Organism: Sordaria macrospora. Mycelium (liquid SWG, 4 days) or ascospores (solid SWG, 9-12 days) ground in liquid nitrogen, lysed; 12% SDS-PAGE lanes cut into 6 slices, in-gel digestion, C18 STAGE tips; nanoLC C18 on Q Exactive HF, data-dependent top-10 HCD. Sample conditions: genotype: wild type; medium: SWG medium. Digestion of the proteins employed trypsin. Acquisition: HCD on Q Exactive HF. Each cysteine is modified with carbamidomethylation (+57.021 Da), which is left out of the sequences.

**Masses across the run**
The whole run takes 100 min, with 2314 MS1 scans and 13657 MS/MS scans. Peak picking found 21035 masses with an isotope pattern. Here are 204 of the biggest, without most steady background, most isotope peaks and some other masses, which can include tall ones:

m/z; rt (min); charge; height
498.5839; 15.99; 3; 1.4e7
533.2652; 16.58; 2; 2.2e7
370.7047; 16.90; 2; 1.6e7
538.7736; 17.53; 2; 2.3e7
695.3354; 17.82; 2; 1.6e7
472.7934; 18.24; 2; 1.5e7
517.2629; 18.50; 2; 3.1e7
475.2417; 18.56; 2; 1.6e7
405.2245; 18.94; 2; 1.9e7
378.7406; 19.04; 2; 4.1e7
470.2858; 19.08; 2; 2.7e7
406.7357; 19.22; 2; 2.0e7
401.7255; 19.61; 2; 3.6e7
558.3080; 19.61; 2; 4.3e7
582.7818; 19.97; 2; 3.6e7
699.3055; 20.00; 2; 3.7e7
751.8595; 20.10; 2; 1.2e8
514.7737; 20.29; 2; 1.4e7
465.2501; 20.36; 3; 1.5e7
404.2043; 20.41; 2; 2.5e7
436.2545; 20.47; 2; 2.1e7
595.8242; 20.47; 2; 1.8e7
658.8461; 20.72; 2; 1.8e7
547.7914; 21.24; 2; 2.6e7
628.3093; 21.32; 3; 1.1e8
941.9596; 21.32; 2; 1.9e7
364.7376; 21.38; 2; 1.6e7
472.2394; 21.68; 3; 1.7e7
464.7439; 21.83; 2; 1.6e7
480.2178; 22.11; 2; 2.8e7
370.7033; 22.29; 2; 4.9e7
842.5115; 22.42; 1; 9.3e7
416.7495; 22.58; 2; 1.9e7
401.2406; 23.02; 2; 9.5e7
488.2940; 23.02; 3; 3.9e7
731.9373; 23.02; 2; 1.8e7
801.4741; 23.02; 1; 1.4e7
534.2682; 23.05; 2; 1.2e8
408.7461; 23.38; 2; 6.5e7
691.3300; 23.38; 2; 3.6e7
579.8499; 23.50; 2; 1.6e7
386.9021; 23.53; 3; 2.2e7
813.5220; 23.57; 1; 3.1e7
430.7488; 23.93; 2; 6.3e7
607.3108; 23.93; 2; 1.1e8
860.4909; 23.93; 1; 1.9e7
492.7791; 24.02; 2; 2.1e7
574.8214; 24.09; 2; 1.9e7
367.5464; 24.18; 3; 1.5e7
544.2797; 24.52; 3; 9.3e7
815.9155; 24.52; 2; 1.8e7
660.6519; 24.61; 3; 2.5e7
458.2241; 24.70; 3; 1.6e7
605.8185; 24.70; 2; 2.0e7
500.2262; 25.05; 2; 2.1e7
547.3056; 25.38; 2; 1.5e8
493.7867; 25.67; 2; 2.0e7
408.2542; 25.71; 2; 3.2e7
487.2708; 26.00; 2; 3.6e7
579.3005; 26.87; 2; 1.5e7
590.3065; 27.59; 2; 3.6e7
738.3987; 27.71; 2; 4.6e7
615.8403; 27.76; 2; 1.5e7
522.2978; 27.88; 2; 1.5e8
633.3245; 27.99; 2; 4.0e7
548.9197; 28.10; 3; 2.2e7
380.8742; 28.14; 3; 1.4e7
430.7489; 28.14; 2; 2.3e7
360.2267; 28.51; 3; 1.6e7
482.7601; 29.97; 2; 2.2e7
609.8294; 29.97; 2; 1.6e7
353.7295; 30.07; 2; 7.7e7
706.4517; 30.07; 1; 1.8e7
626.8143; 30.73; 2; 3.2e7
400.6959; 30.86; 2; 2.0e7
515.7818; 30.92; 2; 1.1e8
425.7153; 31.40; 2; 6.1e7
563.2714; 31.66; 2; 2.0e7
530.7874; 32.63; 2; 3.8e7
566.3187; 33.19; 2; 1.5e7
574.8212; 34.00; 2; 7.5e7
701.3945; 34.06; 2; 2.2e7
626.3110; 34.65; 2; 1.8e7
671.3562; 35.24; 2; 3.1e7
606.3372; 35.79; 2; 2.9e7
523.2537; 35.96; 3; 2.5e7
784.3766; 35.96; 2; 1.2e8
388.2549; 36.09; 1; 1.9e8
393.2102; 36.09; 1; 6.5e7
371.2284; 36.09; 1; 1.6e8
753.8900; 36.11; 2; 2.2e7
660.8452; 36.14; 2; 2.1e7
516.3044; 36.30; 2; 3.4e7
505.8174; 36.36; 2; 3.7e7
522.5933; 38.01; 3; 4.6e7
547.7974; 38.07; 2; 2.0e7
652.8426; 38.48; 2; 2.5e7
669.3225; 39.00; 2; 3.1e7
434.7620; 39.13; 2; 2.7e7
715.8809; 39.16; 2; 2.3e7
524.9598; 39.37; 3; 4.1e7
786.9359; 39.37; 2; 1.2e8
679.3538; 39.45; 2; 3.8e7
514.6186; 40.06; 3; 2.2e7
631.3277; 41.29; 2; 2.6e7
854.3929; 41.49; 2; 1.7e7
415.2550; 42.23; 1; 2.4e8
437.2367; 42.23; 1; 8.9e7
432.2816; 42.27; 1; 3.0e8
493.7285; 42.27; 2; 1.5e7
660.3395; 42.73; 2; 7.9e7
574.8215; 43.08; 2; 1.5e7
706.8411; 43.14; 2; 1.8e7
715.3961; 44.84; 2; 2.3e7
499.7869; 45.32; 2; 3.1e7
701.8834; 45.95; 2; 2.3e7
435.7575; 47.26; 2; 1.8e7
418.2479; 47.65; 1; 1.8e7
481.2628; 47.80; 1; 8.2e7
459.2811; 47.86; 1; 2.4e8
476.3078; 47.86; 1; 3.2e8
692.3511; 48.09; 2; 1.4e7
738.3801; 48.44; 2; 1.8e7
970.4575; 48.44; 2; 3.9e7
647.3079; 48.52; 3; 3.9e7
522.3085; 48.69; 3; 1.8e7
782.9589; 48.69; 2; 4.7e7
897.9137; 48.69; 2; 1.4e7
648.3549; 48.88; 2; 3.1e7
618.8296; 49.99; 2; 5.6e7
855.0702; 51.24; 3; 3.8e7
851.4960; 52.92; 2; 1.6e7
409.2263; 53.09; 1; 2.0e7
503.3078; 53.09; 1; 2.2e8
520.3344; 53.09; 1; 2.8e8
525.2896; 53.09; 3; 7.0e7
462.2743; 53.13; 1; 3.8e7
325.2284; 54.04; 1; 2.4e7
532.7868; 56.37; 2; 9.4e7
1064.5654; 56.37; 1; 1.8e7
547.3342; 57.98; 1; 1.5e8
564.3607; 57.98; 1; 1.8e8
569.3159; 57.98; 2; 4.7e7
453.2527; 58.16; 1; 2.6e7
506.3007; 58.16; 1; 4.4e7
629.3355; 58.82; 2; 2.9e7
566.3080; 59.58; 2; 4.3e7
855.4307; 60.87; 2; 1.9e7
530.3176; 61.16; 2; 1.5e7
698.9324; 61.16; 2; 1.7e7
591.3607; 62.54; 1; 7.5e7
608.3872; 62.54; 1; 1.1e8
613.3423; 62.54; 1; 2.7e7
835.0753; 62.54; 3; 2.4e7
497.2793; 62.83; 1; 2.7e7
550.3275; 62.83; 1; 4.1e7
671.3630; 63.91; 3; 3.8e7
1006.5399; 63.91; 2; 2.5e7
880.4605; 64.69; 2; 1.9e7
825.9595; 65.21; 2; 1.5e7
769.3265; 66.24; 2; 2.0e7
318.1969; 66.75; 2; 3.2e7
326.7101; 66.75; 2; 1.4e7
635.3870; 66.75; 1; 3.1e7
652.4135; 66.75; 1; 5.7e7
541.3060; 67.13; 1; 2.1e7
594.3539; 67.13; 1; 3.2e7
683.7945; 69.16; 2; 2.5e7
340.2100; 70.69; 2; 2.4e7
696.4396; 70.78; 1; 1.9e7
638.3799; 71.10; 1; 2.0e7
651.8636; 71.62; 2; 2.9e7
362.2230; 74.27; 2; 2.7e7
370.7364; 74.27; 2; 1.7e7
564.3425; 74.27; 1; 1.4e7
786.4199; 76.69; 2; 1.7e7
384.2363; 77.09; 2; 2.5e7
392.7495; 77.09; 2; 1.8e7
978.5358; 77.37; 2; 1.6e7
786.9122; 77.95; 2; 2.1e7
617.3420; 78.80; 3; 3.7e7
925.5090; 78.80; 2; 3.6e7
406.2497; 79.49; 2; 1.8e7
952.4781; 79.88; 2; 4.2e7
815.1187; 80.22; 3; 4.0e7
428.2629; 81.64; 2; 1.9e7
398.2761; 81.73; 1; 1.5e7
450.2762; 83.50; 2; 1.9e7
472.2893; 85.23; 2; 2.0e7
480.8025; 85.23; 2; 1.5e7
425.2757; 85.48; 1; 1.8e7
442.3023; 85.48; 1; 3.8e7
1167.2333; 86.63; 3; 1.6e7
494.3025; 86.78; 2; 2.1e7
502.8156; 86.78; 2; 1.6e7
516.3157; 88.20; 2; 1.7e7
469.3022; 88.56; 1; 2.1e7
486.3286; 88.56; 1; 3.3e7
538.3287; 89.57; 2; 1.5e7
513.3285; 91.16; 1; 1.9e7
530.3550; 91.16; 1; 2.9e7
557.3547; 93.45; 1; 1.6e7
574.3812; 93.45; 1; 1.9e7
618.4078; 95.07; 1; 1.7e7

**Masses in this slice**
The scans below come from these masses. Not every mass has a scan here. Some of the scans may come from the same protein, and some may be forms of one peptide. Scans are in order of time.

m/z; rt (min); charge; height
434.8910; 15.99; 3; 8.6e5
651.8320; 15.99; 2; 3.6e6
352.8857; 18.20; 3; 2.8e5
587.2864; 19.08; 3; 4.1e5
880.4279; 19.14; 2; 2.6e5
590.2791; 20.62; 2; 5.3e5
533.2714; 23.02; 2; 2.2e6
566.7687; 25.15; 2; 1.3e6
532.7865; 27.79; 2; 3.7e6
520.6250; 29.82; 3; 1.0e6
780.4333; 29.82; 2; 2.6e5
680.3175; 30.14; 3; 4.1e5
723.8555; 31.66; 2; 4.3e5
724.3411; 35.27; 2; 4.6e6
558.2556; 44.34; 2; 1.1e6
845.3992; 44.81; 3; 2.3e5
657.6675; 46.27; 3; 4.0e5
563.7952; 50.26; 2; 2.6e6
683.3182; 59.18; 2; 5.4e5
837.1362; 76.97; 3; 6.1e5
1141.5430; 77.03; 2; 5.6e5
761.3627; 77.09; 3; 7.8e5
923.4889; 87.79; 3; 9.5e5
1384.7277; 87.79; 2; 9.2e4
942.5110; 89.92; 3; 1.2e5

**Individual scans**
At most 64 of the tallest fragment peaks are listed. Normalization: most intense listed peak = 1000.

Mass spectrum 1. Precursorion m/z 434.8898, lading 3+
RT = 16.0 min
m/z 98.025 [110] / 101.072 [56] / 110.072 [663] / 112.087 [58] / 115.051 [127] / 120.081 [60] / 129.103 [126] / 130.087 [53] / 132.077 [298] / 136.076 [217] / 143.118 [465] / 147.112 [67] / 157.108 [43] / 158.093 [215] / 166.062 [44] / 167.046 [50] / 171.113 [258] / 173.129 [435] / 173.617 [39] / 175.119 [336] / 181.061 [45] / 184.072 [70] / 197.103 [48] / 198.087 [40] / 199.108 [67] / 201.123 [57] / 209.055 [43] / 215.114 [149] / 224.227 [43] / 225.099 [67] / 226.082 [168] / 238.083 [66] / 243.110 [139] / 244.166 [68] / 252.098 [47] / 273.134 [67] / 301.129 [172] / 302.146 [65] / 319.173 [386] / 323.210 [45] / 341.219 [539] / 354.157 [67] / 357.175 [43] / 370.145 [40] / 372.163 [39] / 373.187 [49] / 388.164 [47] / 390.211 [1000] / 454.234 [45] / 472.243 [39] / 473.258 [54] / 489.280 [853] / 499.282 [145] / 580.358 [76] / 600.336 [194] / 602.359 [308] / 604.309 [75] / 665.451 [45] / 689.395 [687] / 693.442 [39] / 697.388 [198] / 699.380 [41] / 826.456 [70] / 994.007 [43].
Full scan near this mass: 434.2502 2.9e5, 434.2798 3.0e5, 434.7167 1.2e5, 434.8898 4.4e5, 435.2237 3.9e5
Ion assignments: 390.211 -> y4 | 489.280 -> y5 | 689.395 -> y7 | 110.072 -> immonium H | 143.118 -> internal-VA-CO | 173.129 -> internal-SI-CO | 319.173 -> y3 | 175.119 -> y1 | 602.359 -> y6 | 171.113 -> internal-VA | 136.076 -> immonium Y | 158.093 -> y1-NH3 | 301.129 -> internal-YH | 226.082 -> b2-NH3 | 215.114 -> a2 | 243.110 -> b2 | 826.456 -> y8 | 225.099 -> b2-H2O | 273.134 -> internal-YH-CO | 302.146 -> y3-NH3 | 112.087 -> immonium R-NH3 | 201.123 -> internal-SI | 101.072 -> immonium Q | 373.187 -> y4-NH3 | 388.164 -> internal-YHS | 157.108 -> y1-H2O
Leading candidate: NQAYHSIVASGR
Match confidence: 0.99
Protein: Xaa-Pro aminopeptidase (SMACR_04549, A0A8S8ZHE1)

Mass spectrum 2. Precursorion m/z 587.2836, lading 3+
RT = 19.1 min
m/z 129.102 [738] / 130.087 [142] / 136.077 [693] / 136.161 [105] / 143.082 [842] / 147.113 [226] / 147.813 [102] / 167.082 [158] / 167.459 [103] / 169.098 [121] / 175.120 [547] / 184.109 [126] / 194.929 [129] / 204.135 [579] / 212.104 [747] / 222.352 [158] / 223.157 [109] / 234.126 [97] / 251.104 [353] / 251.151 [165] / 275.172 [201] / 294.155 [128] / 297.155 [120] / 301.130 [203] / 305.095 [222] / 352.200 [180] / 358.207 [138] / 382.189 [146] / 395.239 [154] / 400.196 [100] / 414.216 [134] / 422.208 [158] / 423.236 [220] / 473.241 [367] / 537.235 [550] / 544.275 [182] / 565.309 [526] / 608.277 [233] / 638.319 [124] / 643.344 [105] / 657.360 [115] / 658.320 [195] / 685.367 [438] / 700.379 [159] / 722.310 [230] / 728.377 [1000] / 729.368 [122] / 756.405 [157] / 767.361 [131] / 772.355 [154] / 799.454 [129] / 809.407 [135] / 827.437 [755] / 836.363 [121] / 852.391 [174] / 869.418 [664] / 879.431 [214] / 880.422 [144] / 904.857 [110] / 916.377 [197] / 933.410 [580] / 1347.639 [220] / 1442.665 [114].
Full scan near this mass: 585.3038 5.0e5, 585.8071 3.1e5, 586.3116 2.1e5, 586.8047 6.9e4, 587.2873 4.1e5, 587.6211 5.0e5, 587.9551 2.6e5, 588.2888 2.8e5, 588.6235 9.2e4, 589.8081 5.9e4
Ion assignments: 728.377 -> b7 | 143.082 -> b2 | 827.437 -> b8 | 212.104 -> internal-PN | 129.102 -> y1-H2O | 136.077 -> immonium Y | 869.418 -> y9-CH4SO | 933.410 -> y9 | 204.135 -> y2 | 537.235 -> y5 | 565.309 -> b6 | 608.277 -> y6 | 722.310 -> y7 | 147.113 -> y1 | 423.236 -> internal-ATLH | 301.130 -> internal-HY | 275.172 -> y3 | 916.377 -> y9-NH3 | 658.320 -> y7-CH4SO | 544.275 -> y6-CH4SO | 352.200 -> internal-TLH | 251.151 -> internal-LH | 700.379 -> a7 | 422.208 -> y4 | 772.355 -> y8-CH4SO | 880.422 -> prec++ | 130.087 -> y1-NH3 | 358.207 -> y4-CH4SO | 414.216 -> internal-LHY | 184.109 -> internal-PN-CO | 836.363 -> y8 | 297.155 -> b4-H2O | 223.157 -> internal-LH-CO | 400.196 -> internal-HYV
Leading candidate: AAATLHYVPNNADM[Oxidation]AGK
Match confidence: 0.90
Protein: Xaa-Pro aminopeptidase (SMACR_04549, A0A8S8ZHE1)

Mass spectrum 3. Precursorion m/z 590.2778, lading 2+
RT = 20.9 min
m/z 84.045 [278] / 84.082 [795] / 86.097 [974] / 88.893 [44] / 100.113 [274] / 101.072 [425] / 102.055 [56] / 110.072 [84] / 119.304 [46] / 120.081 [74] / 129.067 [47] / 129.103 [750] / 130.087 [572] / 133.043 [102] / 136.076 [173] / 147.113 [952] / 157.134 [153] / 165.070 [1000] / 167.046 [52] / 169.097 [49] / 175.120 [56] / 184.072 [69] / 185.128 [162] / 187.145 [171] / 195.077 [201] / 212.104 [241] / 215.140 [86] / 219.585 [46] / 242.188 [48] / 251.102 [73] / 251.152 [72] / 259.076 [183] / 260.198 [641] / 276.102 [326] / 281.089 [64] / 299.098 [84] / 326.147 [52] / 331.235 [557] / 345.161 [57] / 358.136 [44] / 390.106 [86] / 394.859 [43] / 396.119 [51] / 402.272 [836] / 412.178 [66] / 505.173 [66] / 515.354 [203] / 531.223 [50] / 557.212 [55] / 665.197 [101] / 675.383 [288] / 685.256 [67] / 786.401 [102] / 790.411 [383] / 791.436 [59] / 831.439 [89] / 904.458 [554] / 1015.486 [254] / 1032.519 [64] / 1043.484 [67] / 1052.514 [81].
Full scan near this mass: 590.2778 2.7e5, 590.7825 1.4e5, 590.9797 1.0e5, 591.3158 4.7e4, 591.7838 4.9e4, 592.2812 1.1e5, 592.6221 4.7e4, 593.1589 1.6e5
Ion assignments: 86.097 -> immonium L/I | 147.113 -> y1 | 402.272 -> y4 | 84.082 -> immonium K-NH3 | 129.103 -> y1-H2O | 260.198 -> y2 | 130.087 -> y1-NH3 | 331.235 -> y3 | 904.458 -> y8 | 101.072 -> immonium Q | 790.411 -> y7 | 276.102 -> b2 | 675.383 -> y6 | 84.045 -> immonium Q-NH3 | 1015.486 -> y9-NH3 | 212.104 -> b2-CH4SO | 515.354 -> y5 | 259.076 -> b2-NH3 | 185.128 -> internal-IA | 157.134 -> internal-IA-CO | 133.043 -> immonium C(cam) | 665.197 -> b5 | 390.106 -> internal-NDC | 505.173 -> b4 | 1032.519 -> y9 | 345.161 -> internal-CIA | 326.147 -> b3-CH4SO | 242.188 -> y2-H2O | 358.136 -> internal-QND
Leading candidate: M[Oxidation]QNDCIAALK
Match confidence: 0.99
Protein: Xaa-Pro aminopeptidase (SMACR_04549, A0A8S8ZHE1)

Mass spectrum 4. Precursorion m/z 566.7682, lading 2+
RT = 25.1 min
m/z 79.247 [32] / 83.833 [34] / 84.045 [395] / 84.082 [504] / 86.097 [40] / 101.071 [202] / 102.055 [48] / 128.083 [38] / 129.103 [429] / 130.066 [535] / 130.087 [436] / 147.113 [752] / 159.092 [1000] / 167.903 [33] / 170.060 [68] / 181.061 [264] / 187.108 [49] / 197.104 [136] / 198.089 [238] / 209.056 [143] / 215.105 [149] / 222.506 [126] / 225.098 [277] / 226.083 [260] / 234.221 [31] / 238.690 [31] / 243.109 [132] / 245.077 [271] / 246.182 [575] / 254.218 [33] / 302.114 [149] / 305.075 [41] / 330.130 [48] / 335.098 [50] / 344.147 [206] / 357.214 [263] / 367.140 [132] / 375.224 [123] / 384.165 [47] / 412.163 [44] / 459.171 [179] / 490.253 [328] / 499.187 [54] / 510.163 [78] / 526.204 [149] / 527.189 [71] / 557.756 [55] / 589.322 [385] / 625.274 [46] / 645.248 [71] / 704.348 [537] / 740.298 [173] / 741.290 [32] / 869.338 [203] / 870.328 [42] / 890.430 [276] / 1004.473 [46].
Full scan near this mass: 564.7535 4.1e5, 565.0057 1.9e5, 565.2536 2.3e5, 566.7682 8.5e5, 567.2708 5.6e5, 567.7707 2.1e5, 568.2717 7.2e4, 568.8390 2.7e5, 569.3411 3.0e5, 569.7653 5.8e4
Ion assignments: 159.092 -> immonium W | 147.113 -> y1 | 246.182 -> y2 | 704.348 -> y6 | 84.082 -> immonium K-NH3 | 130.087 -> y1-NH3 | 129.103 -> y1-H2O | 84.045 -> immonium E-H2O | 589.322 -> y5 | 490.253 -> y4 | 225.098 -> b2-H2O | 890.430 -> y7 | 245.077 -> internal-DE | 357.214 -> y3-H2O | 226.083 -> b2-NH3 | 344.147 -> internal-VDE | 869.338 -> b7-H2O | 101.071 -> a1 | 459.171 -> internal-DVDE | 740.298 -> b6-H2O | 215.105 -> internal-DV | 302.114 -> internal-WD | 526.204 -> b4-H2O | 243.109 -> b2 | 375.224 -> y3 | 527.189 -> b4-NH3 | 187.108 -> internal-DV-CO | 330.130 -> internal-DVD | 102.055 -> immonium E | 1004.473 -> y8 | 625.274 -> b5-H2O | 412.163 -> b3-NH3 | 870.328 -> b7-NH3 | 741.290 -> b6-NH3
Leading candidate: QNWDVDEVK
Match confidence: 0.99
Protein: Xaa-Pro aminopeptidase (SMACR_04549, A0A8S8ZHE1)

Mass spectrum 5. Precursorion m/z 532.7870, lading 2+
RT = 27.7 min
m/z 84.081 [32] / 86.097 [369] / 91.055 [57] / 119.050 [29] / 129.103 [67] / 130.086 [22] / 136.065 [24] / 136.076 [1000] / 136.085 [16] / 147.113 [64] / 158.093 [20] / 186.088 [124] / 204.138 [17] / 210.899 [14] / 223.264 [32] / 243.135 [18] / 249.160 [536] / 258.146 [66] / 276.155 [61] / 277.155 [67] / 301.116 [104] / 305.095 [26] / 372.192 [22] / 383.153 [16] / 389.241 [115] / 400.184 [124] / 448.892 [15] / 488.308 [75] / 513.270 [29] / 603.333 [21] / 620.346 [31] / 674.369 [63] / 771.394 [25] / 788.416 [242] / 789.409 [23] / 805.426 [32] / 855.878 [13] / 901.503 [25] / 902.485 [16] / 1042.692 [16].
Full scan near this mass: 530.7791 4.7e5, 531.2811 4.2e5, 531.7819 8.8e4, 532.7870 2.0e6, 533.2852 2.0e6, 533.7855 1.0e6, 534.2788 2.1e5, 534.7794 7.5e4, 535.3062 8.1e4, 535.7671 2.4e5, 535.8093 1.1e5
Ion assignments: 136.076 -> immonium Y | 249.160 -> a2 | 86.097 -> immonium L/I | 788.416 -> y7 | 186.088 -> internal-NA | 400.184 -> internal-NADV | 389.241 -> y3 | 301.116 -> internal-NAD | 488.308 -> y4 | 129.103 -> y1-H2O | 277.155 -> b2 | 258.146 -> y2-H2O | 147.113 -> y1 | 674.369 -> y6 | 276.155 -> y2 | 84.081 -> immonium K-NH3 | 771.394 -> b7-H2O | 901.503 -> y8 | 789.409 -> b7 | 130.086 -> y1-NH3 | 603.333 -> y5 | 158.093 -> internal-NA-CO | 243.135 -> internal-LE
Leading candidate: YINADVLEK
Match confidence: 0.99
Protein: Xaa-Pro aminopeptidase (SMACR_04549, A0A8S8ZHE1)

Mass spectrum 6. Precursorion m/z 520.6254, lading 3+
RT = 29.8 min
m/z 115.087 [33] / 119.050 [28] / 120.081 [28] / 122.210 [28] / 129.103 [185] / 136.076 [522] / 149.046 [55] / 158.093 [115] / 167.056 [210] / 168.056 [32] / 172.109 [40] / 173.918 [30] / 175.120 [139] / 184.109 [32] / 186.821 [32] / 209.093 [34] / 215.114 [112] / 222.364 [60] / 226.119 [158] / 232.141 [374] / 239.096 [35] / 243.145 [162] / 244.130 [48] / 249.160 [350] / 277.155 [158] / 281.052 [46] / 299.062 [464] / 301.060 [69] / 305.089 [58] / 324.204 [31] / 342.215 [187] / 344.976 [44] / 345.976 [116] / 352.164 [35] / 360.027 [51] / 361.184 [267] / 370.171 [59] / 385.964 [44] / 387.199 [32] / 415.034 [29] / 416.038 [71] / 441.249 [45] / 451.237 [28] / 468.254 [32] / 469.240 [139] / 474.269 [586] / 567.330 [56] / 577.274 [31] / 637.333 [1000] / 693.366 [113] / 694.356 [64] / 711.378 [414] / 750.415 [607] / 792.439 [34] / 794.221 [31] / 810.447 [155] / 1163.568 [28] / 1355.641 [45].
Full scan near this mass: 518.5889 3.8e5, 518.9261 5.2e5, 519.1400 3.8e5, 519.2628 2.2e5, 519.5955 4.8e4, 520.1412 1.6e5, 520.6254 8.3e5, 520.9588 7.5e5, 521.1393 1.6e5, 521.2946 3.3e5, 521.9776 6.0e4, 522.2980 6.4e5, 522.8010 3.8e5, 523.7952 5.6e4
Ion assignments: 637.333 -> y5 | 750.415 -> y6 | 474.269 -> y4 | 136.076 -> immonium Y | 711.378 -> b8 | 232.141 -> y2 | 249.160 -> internal-LY-CO | 361.184 -> y3 | 342.215 -> b3 | 243.145 -> b2 | 226.119 -> b2-NH3 | 277.155 -> internal-LY | 810.447 -> b9 | 175.120 -> y1 | 469.240 -> internal-PGASGV | 158.093 -> y1-NH3 | 693.366 -> b14++ | 215.114 -> y2-NH3 | 694.356 -> b8-NH3 | 370.171 -> internal-PGASG | 567.330 -> b6 | 244.130 -> internal-SGV | 792.439 -> b9-H2O | 324.204 -> b3-H2O
Leading candidate: NKVPGASGVLYLEGR
Match confidence: 0.99
Protein: Xaa-Pro aminopeptidase (SMACR_04549, A0A8S8ZHE1)

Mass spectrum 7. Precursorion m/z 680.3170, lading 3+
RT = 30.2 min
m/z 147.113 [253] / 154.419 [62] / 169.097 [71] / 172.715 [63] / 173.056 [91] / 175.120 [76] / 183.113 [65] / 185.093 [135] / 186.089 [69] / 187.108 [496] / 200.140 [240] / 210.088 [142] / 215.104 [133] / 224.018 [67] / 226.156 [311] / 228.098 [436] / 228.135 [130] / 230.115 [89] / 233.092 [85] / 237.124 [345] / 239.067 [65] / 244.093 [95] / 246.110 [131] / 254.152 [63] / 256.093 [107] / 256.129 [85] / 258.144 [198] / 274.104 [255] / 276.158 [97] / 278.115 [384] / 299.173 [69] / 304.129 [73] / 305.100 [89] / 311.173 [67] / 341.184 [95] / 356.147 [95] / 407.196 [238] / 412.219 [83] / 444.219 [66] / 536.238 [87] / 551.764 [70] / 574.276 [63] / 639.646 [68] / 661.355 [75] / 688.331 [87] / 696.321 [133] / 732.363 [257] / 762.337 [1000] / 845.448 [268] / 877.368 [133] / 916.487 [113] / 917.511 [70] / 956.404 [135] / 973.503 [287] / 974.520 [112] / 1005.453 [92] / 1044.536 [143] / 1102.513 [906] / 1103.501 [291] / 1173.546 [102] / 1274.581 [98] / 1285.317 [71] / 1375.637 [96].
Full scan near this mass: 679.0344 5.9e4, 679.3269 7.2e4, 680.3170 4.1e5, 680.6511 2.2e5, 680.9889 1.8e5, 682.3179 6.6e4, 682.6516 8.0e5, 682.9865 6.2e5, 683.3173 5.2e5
Ion assignments: 762.337 -> y6 | 1102.513 -> y9 | 274.104 -> b3 | 147.113 -> y1 | 407.196 -> y3 | 258.144 -> y2-H2O | 877.368 -> y7 | 696.321 -> internal-PKDPEE | 246.110 -> a3 | 256.093 -> b3-H2O | 1173.546 -> y10 | 1274.581 -> y11 | 276.158 -> y2 | 1375.637 -> y12 | 341.184 -> internal-PKD | 356.147 -> internal-PEE | 1005.453 -> y8 | 173.056 -> b2 | 688.331 -> y12++ | 536.238 -> y4 | 412.219 -> internal-APKD | 551.764 -> y9++
Leading candidate: DGTYNLTTAPKDPEEMEK
Match confidence: 0.99
Protein: Xaa-Pro aminopeptidase (SMACR_04549, A0A8S8ZHE1)

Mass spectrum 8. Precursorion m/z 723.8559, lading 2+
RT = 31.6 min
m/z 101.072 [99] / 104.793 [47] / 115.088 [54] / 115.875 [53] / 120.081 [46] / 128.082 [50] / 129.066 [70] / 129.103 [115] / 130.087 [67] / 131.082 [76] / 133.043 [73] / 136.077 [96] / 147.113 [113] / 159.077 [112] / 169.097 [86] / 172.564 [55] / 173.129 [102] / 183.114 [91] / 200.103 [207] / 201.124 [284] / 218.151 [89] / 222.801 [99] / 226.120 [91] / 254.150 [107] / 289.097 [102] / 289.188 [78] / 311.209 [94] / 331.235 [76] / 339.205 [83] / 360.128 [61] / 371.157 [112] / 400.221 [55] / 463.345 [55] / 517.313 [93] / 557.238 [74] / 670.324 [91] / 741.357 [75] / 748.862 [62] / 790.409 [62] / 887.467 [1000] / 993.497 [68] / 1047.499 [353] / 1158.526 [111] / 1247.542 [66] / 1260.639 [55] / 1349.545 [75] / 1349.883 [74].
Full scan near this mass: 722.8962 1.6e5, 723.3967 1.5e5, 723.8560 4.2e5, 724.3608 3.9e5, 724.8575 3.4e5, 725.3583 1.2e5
Ion assignments: 887.467 -> y8 | 1047.499 -> y9 | 201.124 -> b2 | 200.103 -> internal-AQ | 129.103 -> y1-H2O | 147.113 -> y1 | 159.077 -> internal-SA | 371.157 -> internal-PSGE | 1158.526 -> y10-NH3 | 254.150 -> b3-H2O | 173.129 -> a2 | 289.097 -> internal-QC | 101.072 -> immonium Q | 517.313 -> y4 | 670.324 -> internal-PSGEWL | 183.114 -> b2-H2O | 218.151 -> y2 | 131.082 -> internal-SA-CO | 331.235 -> y3 | 557.238 -> internal-PSGEW | 133.043 -> immonium C(cam) | 130.087 -> y1-NH3 | 790.409 -> y7 | 400.221 -> b4
Leading candidate: ISAQCPSGEWLAK
Match confidence: 0.99
Protein: AB hydrolase-1 domain-containing protein (SMACR_09322, A0A8S8ZMF7)

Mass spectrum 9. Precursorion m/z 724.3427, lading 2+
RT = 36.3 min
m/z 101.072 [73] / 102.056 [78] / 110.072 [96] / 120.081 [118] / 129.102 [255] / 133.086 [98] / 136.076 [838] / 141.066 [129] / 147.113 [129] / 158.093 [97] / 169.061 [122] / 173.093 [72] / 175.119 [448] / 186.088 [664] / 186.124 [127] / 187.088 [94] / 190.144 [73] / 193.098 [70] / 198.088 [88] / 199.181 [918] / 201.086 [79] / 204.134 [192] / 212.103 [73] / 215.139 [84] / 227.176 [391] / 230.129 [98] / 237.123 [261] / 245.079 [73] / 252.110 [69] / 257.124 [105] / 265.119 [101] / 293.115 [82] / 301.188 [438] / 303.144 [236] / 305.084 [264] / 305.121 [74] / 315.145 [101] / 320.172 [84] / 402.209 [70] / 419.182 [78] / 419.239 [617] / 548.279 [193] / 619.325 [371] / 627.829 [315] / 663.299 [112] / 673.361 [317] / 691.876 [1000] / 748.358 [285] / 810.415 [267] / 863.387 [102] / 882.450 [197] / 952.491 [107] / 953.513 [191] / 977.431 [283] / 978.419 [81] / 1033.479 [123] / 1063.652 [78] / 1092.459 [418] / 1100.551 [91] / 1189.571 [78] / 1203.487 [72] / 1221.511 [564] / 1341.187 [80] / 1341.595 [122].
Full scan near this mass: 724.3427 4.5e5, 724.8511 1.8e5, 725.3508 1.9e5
Ion assignments: 199.181 -> a2 | 419.239 -> y3 | 1221.511 -> y10 | 175.119 -> y1 | 1092.459 -> y9 | 227.176 -> b2 | 619.325 -> y5 | 748.358 -> y6 | 977.431 -> y8 | 548.279 -> y4 | 120.081 -> immonium F | 863.387 -> y7 | 158.093 -> y1-NH3 | 102.056 -> immonium E | 1203.487 -> y10-H2O | 402.209 -> y3-NH3
Leading candidate: LLEDNDEAEPFR
Match confidence: 0.99
Protein: Xaa-Pro aminopeptidase (SMACR_04549, A0A8S8ZHE1)

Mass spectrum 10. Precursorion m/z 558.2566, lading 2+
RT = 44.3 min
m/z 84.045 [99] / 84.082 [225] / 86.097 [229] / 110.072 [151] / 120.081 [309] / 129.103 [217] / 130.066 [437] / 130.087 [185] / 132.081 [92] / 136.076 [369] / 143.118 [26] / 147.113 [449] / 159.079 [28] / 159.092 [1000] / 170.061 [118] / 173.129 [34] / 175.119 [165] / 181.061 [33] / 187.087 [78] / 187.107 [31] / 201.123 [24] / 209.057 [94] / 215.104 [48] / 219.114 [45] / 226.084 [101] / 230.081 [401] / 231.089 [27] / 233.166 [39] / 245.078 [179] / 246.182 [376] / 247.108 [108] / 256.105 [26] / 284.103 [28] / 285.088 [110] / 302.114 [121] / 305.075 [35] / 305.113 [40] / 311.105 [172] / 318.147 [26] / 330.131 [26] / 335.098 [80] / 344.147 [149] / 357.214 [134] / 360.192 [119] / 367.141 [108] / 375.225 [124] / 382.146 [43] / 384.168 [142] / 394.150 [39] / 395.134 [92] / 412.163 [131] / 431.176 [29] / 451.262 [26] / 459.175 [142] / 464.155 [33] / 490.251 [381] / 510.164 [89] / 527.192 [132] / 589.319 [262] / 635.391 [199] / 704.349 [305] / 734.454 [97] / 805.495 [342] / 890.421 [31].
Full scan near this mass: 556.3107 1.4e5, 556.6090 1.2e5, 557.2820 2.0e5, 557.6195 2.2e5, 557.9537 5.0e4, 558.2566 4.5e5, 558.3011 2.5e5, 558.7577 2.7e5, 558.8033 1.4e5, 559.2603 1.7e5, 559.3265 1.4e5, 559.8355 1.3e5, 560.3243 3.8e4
Against scan 4, the neutral mass is about 17.02 Da lighter. Recurring here: scan 4's y1, y2, y3, y4, y5, y6 and y7. Shifted by that mass: scan 4's b2 to 226.084.
Ion assignments: 159.092 -> immonium W | 147.113 -> y1 | 490.251 -> y4 | 246.182 -> y2 | 704.349 -> y6 | 589.319 -> y5 | 84.082 -> immonium K-NH3 | 129.103 -> y1-H2O | 130.087 -> y1-NH3 | 245.078 -> internal-DE | 344.147 -> internal-VDE | 384.168 -> a3 | 459.175 -> internal-DVDE | 357.214 -> y3-H2O | 527.192 -> b4 | 412.163 -> b3 | 375.225 -> y3 | 302.114 -> internal-WD | 226.084 -> b2 | 84.045 -> a1 | 209.057 -> b2-NH3 | 395.134 -> b3-NH3 | 510.164 -> b4-NH3 | 215.104 -> internal-DV | 394.150 -> b3-H2O | 890.421 -> y7 | 187.107 -> internal-DV-CO | 330.131 -> internal-DVD
Leading candidate: [Gln->pyro-Glu]-QNWDVDEVK
Match confidence: 0.99
Protein: Xaa-Pro aminopeptidase (SMACR_04549, A0A8S8ZHE1)
Probably mixed in: YM[Oxidation]AVALLYR (2+), giving 175.119 -> y1 | 311.105 -> b2 | 382.146 -> b3 | 635.391 -> y5 | 734.454 -> y6 | 805.495 -> y7

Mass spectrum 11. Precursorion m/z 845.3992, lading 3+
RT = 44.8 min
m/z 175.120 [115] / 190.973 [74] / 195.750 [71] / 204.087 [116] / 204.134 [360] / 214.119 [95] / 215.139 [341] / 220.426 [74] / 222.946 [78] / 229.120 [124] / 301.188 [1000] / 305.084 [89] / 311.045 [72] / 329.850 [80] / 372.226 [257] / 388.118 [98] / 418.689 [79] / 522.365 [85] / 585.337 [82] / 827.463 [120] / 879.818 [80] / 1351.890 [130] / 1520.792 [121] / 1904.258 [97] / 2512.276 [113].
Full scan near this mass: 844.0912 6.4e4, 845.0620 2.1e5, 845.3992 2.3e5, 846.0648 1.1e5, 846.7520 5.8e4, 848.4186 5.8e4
Ion assignments: none made
Leading candidate: no confident match

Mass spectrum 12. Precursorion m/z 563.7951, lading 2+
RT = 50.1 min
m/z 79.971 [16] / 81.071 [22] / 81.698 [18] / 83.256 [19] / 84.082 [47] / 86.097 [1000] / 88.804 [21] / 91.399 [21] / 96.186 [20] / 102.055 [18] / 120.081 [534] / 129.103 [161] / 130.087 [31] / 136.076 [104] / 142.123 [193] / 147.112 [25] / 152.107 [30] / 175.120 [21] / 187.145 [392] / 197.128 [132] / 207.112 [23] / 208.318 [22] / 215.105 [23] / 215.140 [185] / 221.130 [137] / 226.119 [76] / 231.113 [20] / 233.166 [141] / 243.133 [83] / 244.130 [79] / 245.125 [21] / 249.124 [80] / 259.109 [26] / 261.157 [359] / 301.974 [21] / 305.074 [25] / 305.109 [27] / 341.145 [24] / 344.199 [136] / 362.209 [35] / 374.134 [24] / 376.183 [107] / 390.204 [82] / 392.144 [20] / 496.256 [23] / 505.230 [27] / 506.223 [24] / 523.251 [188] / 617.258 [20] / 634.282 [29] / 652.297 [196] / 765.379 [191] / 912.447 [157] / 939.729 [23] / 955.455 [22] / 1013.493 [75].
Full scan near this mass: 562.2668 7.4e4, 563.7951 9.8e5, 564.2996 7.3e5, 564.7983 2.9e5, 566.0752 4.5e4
Ion assignments: 86.097 -> immonium L/I | 120.081 -> immonium F | 187.145 -> a2 | 261.157 -> y2 | 652.297 -> y5 | 765.379 -> y6 | 523.251 -> y4 | 215.140 -> b2 | 129.103 -> y1-H2O | 912.447 -> y7 | 221.130 -> internal-TF-CO | 344.199 -> b3-H2O | 197.128 -> b2-H2O | 376.183 -> y3 | 243.133 -> internal-LE | 390.204 -> internal-FLE | 249.124 -> internal-TF | 244.130 -> y2-NH3 | 1013.493 -> y8 | 84.082 -> immonium K-NH3 | 362.209 -> b3 | 130.087 -> y1-NH3 | 634.282 -> y5-H2O | 505.230 -> internal-LEFD | 147.112 -> y1 | 374.134 -> internal-EFD-H2O | 506.223 -> y4-NH3 | 392.144 -> internal-EFD | 231.113 -> internal-TF-H2O | 102.055 -> immonium E
Leading candidate: ITFLEFDNK
Match confidence: 0.99
Protein: Xaa-Pro aminopeptidase (SMACR_04549, A0A8S8ZHE1)

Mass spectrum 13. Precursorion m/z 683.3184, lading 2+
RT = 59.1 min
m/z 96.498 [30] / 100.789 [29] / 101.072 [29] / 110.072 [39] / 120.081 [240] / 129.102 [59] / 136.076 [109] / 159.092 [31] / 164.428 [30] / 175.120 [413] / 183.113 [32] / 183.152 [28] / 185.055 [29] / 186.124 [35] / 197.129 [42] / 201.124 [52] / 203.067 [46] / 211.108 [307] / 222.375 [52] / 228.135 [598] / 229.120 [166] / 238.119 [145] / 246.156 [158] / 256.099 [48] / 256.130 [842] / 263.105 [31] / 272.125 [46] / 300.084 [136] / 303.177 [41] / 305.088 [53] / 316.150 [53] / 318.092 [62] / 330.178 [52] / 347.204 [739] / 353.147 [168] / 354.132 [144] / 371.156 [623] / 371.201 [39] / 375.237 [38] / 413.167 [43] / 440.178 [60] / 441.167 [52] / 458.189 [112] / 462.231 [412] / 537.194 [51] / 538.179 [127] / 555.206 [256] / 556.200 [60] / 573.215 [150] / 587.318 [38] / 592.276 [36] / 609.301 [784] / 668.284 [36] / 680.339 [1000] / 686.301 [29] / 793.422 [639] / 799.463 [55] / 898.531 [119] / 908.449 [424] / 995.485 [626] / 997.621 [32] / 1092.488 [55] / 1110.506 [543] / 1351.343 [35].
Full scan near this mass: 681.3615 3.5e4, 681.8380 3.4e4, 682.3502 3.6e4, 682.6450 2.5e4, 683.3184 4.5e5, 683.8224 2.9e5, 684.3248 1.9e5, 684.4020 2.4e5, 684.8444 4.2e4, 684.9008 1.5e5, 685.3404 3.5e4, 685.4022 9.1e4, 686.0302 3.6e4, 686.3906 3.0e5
Ion assignments: 793.422 -> y6 | 228.135 -> b2 | 908.449 -> y7 | 175.120 -> y1 | 211.108 -> b2-NH3 | 555.206 -> b5-H2O | 573.215 -> b5 | 458.189 -> b4 | 136.076 -> immonium Y | 440.178 -> b4-H2O | 441.167 -> b4-NH3
Leading candidate: NIDDDKTPEYR
Match confidence: 0.55
Protein: Major facilitator superfamily (MFS) profile domain-containing protein (SMACR_09571, A0A8S8ZF42), if the peptide is right

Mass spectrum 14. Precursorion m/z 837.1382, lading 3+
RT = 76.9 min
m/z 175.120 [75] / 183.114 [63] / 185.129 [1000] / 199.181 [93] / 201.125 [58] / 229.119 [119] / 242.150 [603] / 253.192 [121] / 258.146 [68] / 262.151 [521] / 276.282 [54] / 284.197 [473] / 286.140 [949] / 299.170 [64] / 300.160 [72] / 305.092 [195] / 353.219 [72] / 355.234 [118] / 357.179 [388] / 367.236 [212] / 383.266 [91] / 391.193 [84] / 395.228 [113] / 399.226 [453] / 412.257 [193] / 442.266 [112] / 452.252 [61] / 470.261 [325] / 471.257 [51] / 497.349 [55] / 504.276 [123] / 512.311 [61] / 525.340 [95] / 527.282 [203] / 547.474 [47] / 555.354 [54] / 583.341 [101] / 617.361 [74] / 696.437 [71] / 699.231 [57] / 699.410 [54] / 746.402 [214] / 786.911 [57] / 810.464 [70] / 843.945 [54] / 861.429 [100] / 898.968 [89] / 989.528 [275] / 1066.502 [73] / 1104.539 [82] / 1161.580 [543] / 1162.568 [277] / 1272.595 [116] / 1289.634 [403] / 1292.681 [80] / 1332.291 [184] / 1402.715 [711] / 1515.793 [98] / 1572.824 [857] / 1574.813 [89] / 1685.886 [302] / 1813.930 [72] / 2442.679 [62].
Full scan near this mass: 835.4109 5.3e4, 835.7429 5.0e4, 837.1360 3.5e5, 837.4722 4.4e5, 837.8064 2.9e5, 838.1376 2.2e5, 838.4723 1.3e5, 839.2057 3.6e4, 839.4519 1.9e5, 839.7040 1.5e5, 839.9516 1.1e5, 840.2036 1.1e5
Ion assignments: 185.129 -> b2 | 286.140 -> internal-IDG | 1572.824 -> y14 | 1402.715 -> y12 | 242.150 -> internal-LQ | 1161.580 -> y10 | 262.151 -> y2 | 284.197 -> internal-GLL | 399.226 -> internal-IDGL | 1289.634 -> y11 | 357.179 -> internal-AIDG | 470.261 -> b5 | 1685.886 -> y15 | 989.528 -> y8 | 746.402 -> y6 | 412.257 -> internal-GLLQ | 504.276 -> y4 | 229.119 -> internal-ID | 355.234 -> internal-LLQ | 1272.595 -> y11-NH3 | 395.228 -> b4-H2O | 442.266 -> a5 | 583.341 -> b6 | 861.429 -> y7 | 1515.793 -> y13 | 898.968 -> y16-NH3++ | 391.193 -> y3 | 1104.539 -> y9 | 175.120 -> y1 | 617.361 -> y5 | 696.437 -> b7 | 299.170 -> internal-QIG | 452.252 -> b5-H2O | 201.125 -> internal-ID-CO | 786.911 -> y14++
Leading candidate: IAIDGLLQIGILQGDKDEILESR
Match confidence: 0.99
Protein: Xaa-Pro aminopeptidase (SMACR_04549, A0A8S8ZHE1)

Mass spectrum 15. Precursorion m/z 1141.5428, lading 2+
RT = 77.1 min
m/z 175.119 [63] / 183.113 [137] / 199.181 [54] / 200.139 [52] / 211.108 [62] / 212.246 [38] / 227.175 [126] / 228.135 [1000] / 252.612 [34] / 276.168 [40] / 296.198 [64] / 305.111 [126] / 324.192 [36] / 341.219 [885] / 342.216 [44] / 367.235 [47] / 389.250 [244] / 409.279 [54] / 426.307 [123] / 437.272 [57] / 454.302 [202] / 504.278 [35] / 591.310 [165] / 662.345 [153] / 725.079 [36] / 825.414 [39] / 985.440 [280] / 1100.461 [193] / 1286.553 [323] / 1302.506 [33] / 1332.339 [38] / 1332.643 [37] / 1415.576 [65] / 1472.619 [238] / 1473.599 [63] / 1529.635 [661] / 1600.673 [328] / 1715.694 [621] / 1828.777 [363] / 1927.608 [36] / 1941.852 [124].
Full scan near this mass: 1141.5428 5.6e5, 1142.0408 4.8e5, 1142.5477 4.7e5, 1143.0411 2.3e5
Ion assignments: 228.135 -> b2 | 341.219 -> b3 | 1529.635 -> y13 | 1715.694 -> y15 | 1828.777 -> y16 | 1600.673 -> y14 | 1286.553 -> y10 | 985.440 -> y8 | 389.250 -> y3 | 1472.619 -> y12 | 454.302 -> b4 | 1100.461 -> y9 | 591.310 -> y5 | 662.345 -> y6 | 227.175 -> internal-LL | 1941.852 -> y17 | 426.307 -> a4 | 1415.576 -> y11 | 175.119 -> y1 | 211.108 -> b2-NH3 | 437.272 -> b4-NH3 | 199.181 -> internal-LL-CO | 200.139 -> a2 | 276.168 -> y2 | 825.414 -> y7 | 324.192 -> b3-NH3 | 504.278 -> y4
Leading candidate: LNLLLDAGGEWDCYASDITR
Match confidence: 0.99
Protein: Xaa-Pro aminopeptidase (SMACR_04549, A0A8S8ZHE1)

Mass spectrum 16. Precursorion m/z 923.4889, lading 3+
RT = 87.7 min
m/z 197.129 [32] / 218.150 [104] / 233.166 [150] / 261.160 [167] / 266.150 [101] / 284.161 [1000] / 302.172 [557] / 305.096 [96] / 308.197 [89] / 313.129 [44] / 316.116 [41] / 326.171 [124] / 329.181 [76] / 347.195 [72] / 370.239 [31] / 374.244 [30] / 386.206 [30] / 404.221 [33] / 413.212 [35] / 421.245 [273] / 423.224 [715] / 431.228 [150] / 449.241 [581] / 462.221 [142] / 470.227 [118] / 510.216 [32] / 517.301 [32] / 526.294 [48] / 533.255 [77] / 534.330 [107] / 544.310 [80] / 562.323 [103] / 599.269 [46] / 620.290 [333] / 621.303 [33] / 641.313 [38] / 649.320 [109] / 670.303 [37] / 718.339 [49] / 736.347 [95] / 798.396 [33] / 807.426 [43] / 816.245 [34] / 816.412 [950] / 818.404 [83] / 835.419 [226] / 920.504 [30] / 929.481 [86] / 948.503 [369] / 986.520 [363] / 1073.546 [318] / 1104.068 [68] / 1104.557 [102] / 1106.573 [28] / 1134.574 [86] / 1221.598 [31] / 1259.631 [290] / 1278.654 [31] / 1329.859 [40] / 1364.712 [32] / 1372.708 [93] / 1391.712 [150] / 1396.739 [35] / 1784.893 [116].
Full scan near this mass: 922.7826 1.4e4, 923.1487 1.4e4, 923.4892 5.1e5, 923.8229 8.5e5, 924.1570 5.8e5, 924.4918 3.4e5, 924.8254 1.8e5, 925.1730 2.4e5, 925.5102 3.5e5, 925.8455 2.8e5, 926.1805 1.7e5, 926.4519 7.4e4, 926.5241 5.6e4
Ion assignments: 284.161 -> b3-H2O | 816.412 -> y8 | 423.224 -> internal-PPID | 449.241 -> b4 | 302.172 -> b3 | 986.520 -> y10 | 620.290 -> y6 | 1073.546 -> y11 | 1259.631 -> y12 | 421.245 -> a4 | 835.419 -> y16-H2O++ | 261.160 -> internal-LF | 431.228 -> b4-H2O | 233.166 -> internal-LF-CO | 462.221 -> y4 | 326.171 -> internal-PID | 470.227 -> internal-PVSAD | 1784.893 -> y17 | 649.320 -> internal-PPIDPE | 534.330 -> a5 | 218.150 -> y2 | 562.323 -> b5 | 1372.708 -> y13 | 308.197 -> internal-IPP | 544.310 -> b5-H2O | 533.255 -> y5 | 329.181 -> y3-H2O | 347.195 -> y3 | 1104.068 -> y21++ | 599.269 -> internal-PVSADE | 316.116 -> internal-ADE | 1396.739 -> b13 | 798.396 -> y8-H2O | 197.129 -> internal-PV | 374.244 -> internal-LFI
Leading candidate: STLFIPPIDPESVIWSGLPVSADEAK
Match confidence: 0.99
Protein: Xaa-Pro aminopeptidase (SMACR_04549, A0A8S8ZHE1)

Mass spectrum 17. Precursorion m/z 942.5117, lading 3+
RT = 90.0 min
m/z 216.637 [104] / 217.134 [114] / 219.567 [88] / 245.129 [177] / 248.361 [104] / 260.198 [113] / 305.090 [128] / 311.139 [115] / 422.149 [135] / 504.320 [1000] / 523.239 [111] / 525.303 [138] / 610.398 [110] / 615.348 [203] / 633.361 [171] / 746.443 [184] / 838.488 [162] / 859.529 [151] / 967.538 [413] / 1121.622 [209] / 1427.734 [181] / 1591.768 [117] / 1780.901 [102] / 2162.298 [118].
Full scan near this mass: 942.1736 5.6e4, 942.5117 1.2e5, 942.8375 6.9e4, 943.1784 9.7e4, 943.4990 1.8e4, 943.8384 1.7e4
Ion assignments: 504.320 -> y4 | 967.538 -> b10 | 1121.622 -> b12 | 615.348 -> y5-H2O | 746.443 -> y6 | 1427.734 -> y11 | 245.129 -> internal-PF | 633.361 -> y5 | 859.529 -> y7 | 525.303 -> b6 | 422.149 -> internal-FCN | 311.139 -> internal-YF | 217.134 -> internal-PF-CO | 260.198 -> y2
Leading candidate: LPAGSVITVEPGIYFCNFIIEPFLK with an M+1 precursor
Match confidence: 0.85
Protein: Xaa-Pro aminopeptidase (SMACR_04549, A0A8S8ZHE1)

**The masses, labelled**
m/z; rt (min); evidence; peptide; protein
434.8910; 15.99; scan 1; NQAYHSIVASGR; Xaa-Pro aminopeptidase (A0A8S8ZHE1)
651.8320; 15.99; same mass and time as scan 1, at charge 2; NQAYHSIVASGR; Xaa-Pro aminopeptidase (A0A8S8ZHE1)
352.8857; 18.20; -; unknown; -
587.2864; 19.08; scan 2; AAATLHYVPNNADM[Oxidation]AGK; Xaa-Pro aminopeptidase (A0A8S8ZHE1)
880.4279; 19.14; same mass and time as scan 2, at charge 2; AAATLHYVPNNADM[Oxidation]AGK; Xaa-Pro aminopeptidase (A0A8S8ZHE1)
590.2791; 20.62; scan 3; M[Oxidation]QNDCIAALK; Xaa-Pro aminopeptidase (A0A8S8ZHE1)
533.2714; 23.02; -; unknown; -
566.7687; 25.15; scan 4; QNWDVDEVK; Xaa-Pro aminopeptidase (A0A8S8ZHE1)
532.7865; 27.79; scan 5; YINADVLEK; Xaa-Pro aminopeptidase (A0A8S8ZHE1)
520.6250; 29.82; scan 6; NKVPGASGVLYLEGR; Xaa-Pro aminopeptidase (A0A8S8ZHE1)
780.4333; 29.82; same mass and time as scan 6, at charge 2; NKVPGASGVLYLEGR; Xaa-Pro aminopeptidase (A0A8S8ZHE1)
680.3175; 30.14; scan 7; DGTYNLTTAPKDPEEMEK; Xaa-Pro aminopeptidase (A0A8S8ZHE1)
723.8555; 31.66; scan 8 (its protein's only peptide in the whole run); ISAQCPSGEWLAK; AB hydrolase-1 domain-containing protein (A0A8S8ZMF7) (rests on one peptide)
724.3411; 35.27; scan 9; LLEDNDEAEPFR; Xaa-Pro aminopeptidase (A0A8S8ZHE1)
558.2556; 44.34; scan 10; [Gln->pyro-Glu]-QNWDVDEVK; Xaa-Pro aminopeptidase (A0A8S8ZHE1)
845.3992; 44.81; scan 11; unknown; -
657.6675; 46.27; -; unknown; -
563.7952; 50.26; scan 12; ITFLEFDNK; Xaa-Pro aminopeptidase (A0A8S8ZHE1)
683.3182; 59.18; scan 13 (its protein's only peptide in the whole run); NIDDDKTPEYR (uncertain); Major facilitator superfamily (MFS) profile domain-containing protein (A0A8S8ZF42), if the peptide is right (rests on one peptide)
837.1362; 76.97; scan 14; IAIDGLLQIGILQGDKDEILESR; Xaa-Pro aminopeptidase (A0A8S8ZHE1)
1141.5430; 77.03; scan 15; LNLLLDAGGEWDCYASDITR; Xaa-Pro aminopeptidase (A0A8S8ZHE1)
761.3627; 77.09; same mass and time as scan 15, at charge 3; LNLLLDAGGEWDCYASDITR; Xaa-Pro aminopeptidase (A0A8S8ZHE1)
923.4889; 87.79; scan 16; STLFIPPIDPESVIWSGLPVSADEAK; Xaa-Pro aminopeptidase (A0A8S8ZHE1)
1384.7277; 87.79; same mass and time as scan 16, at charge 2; STLFIPPIDPESVIWSGLPVSADEAK; Xaa-Pro aminopeptidase (A0A8S8ZHE1)
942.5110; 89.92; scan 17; LPAGSVITVEPGIYFCNFIIEPFLK with an M+1 precursor; Xaa-Pro aminopeptidase (A0A8S8ZHE1)

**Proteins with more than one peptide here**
- Scans 1, 2, 3, 4, 5, 6, 7, 9, 10, 12, 14, 15, 16 and 17: 13 peptides of Xaa-Pro aminopeptidase (SMACR_04549, A0A8S8ZHE1). These scans cover residues 61-75, 79-90, 117-151, 184-192, 258-306, 328-337, 352-374, 417-441, 448-456 and 474-491 of its 496 residues.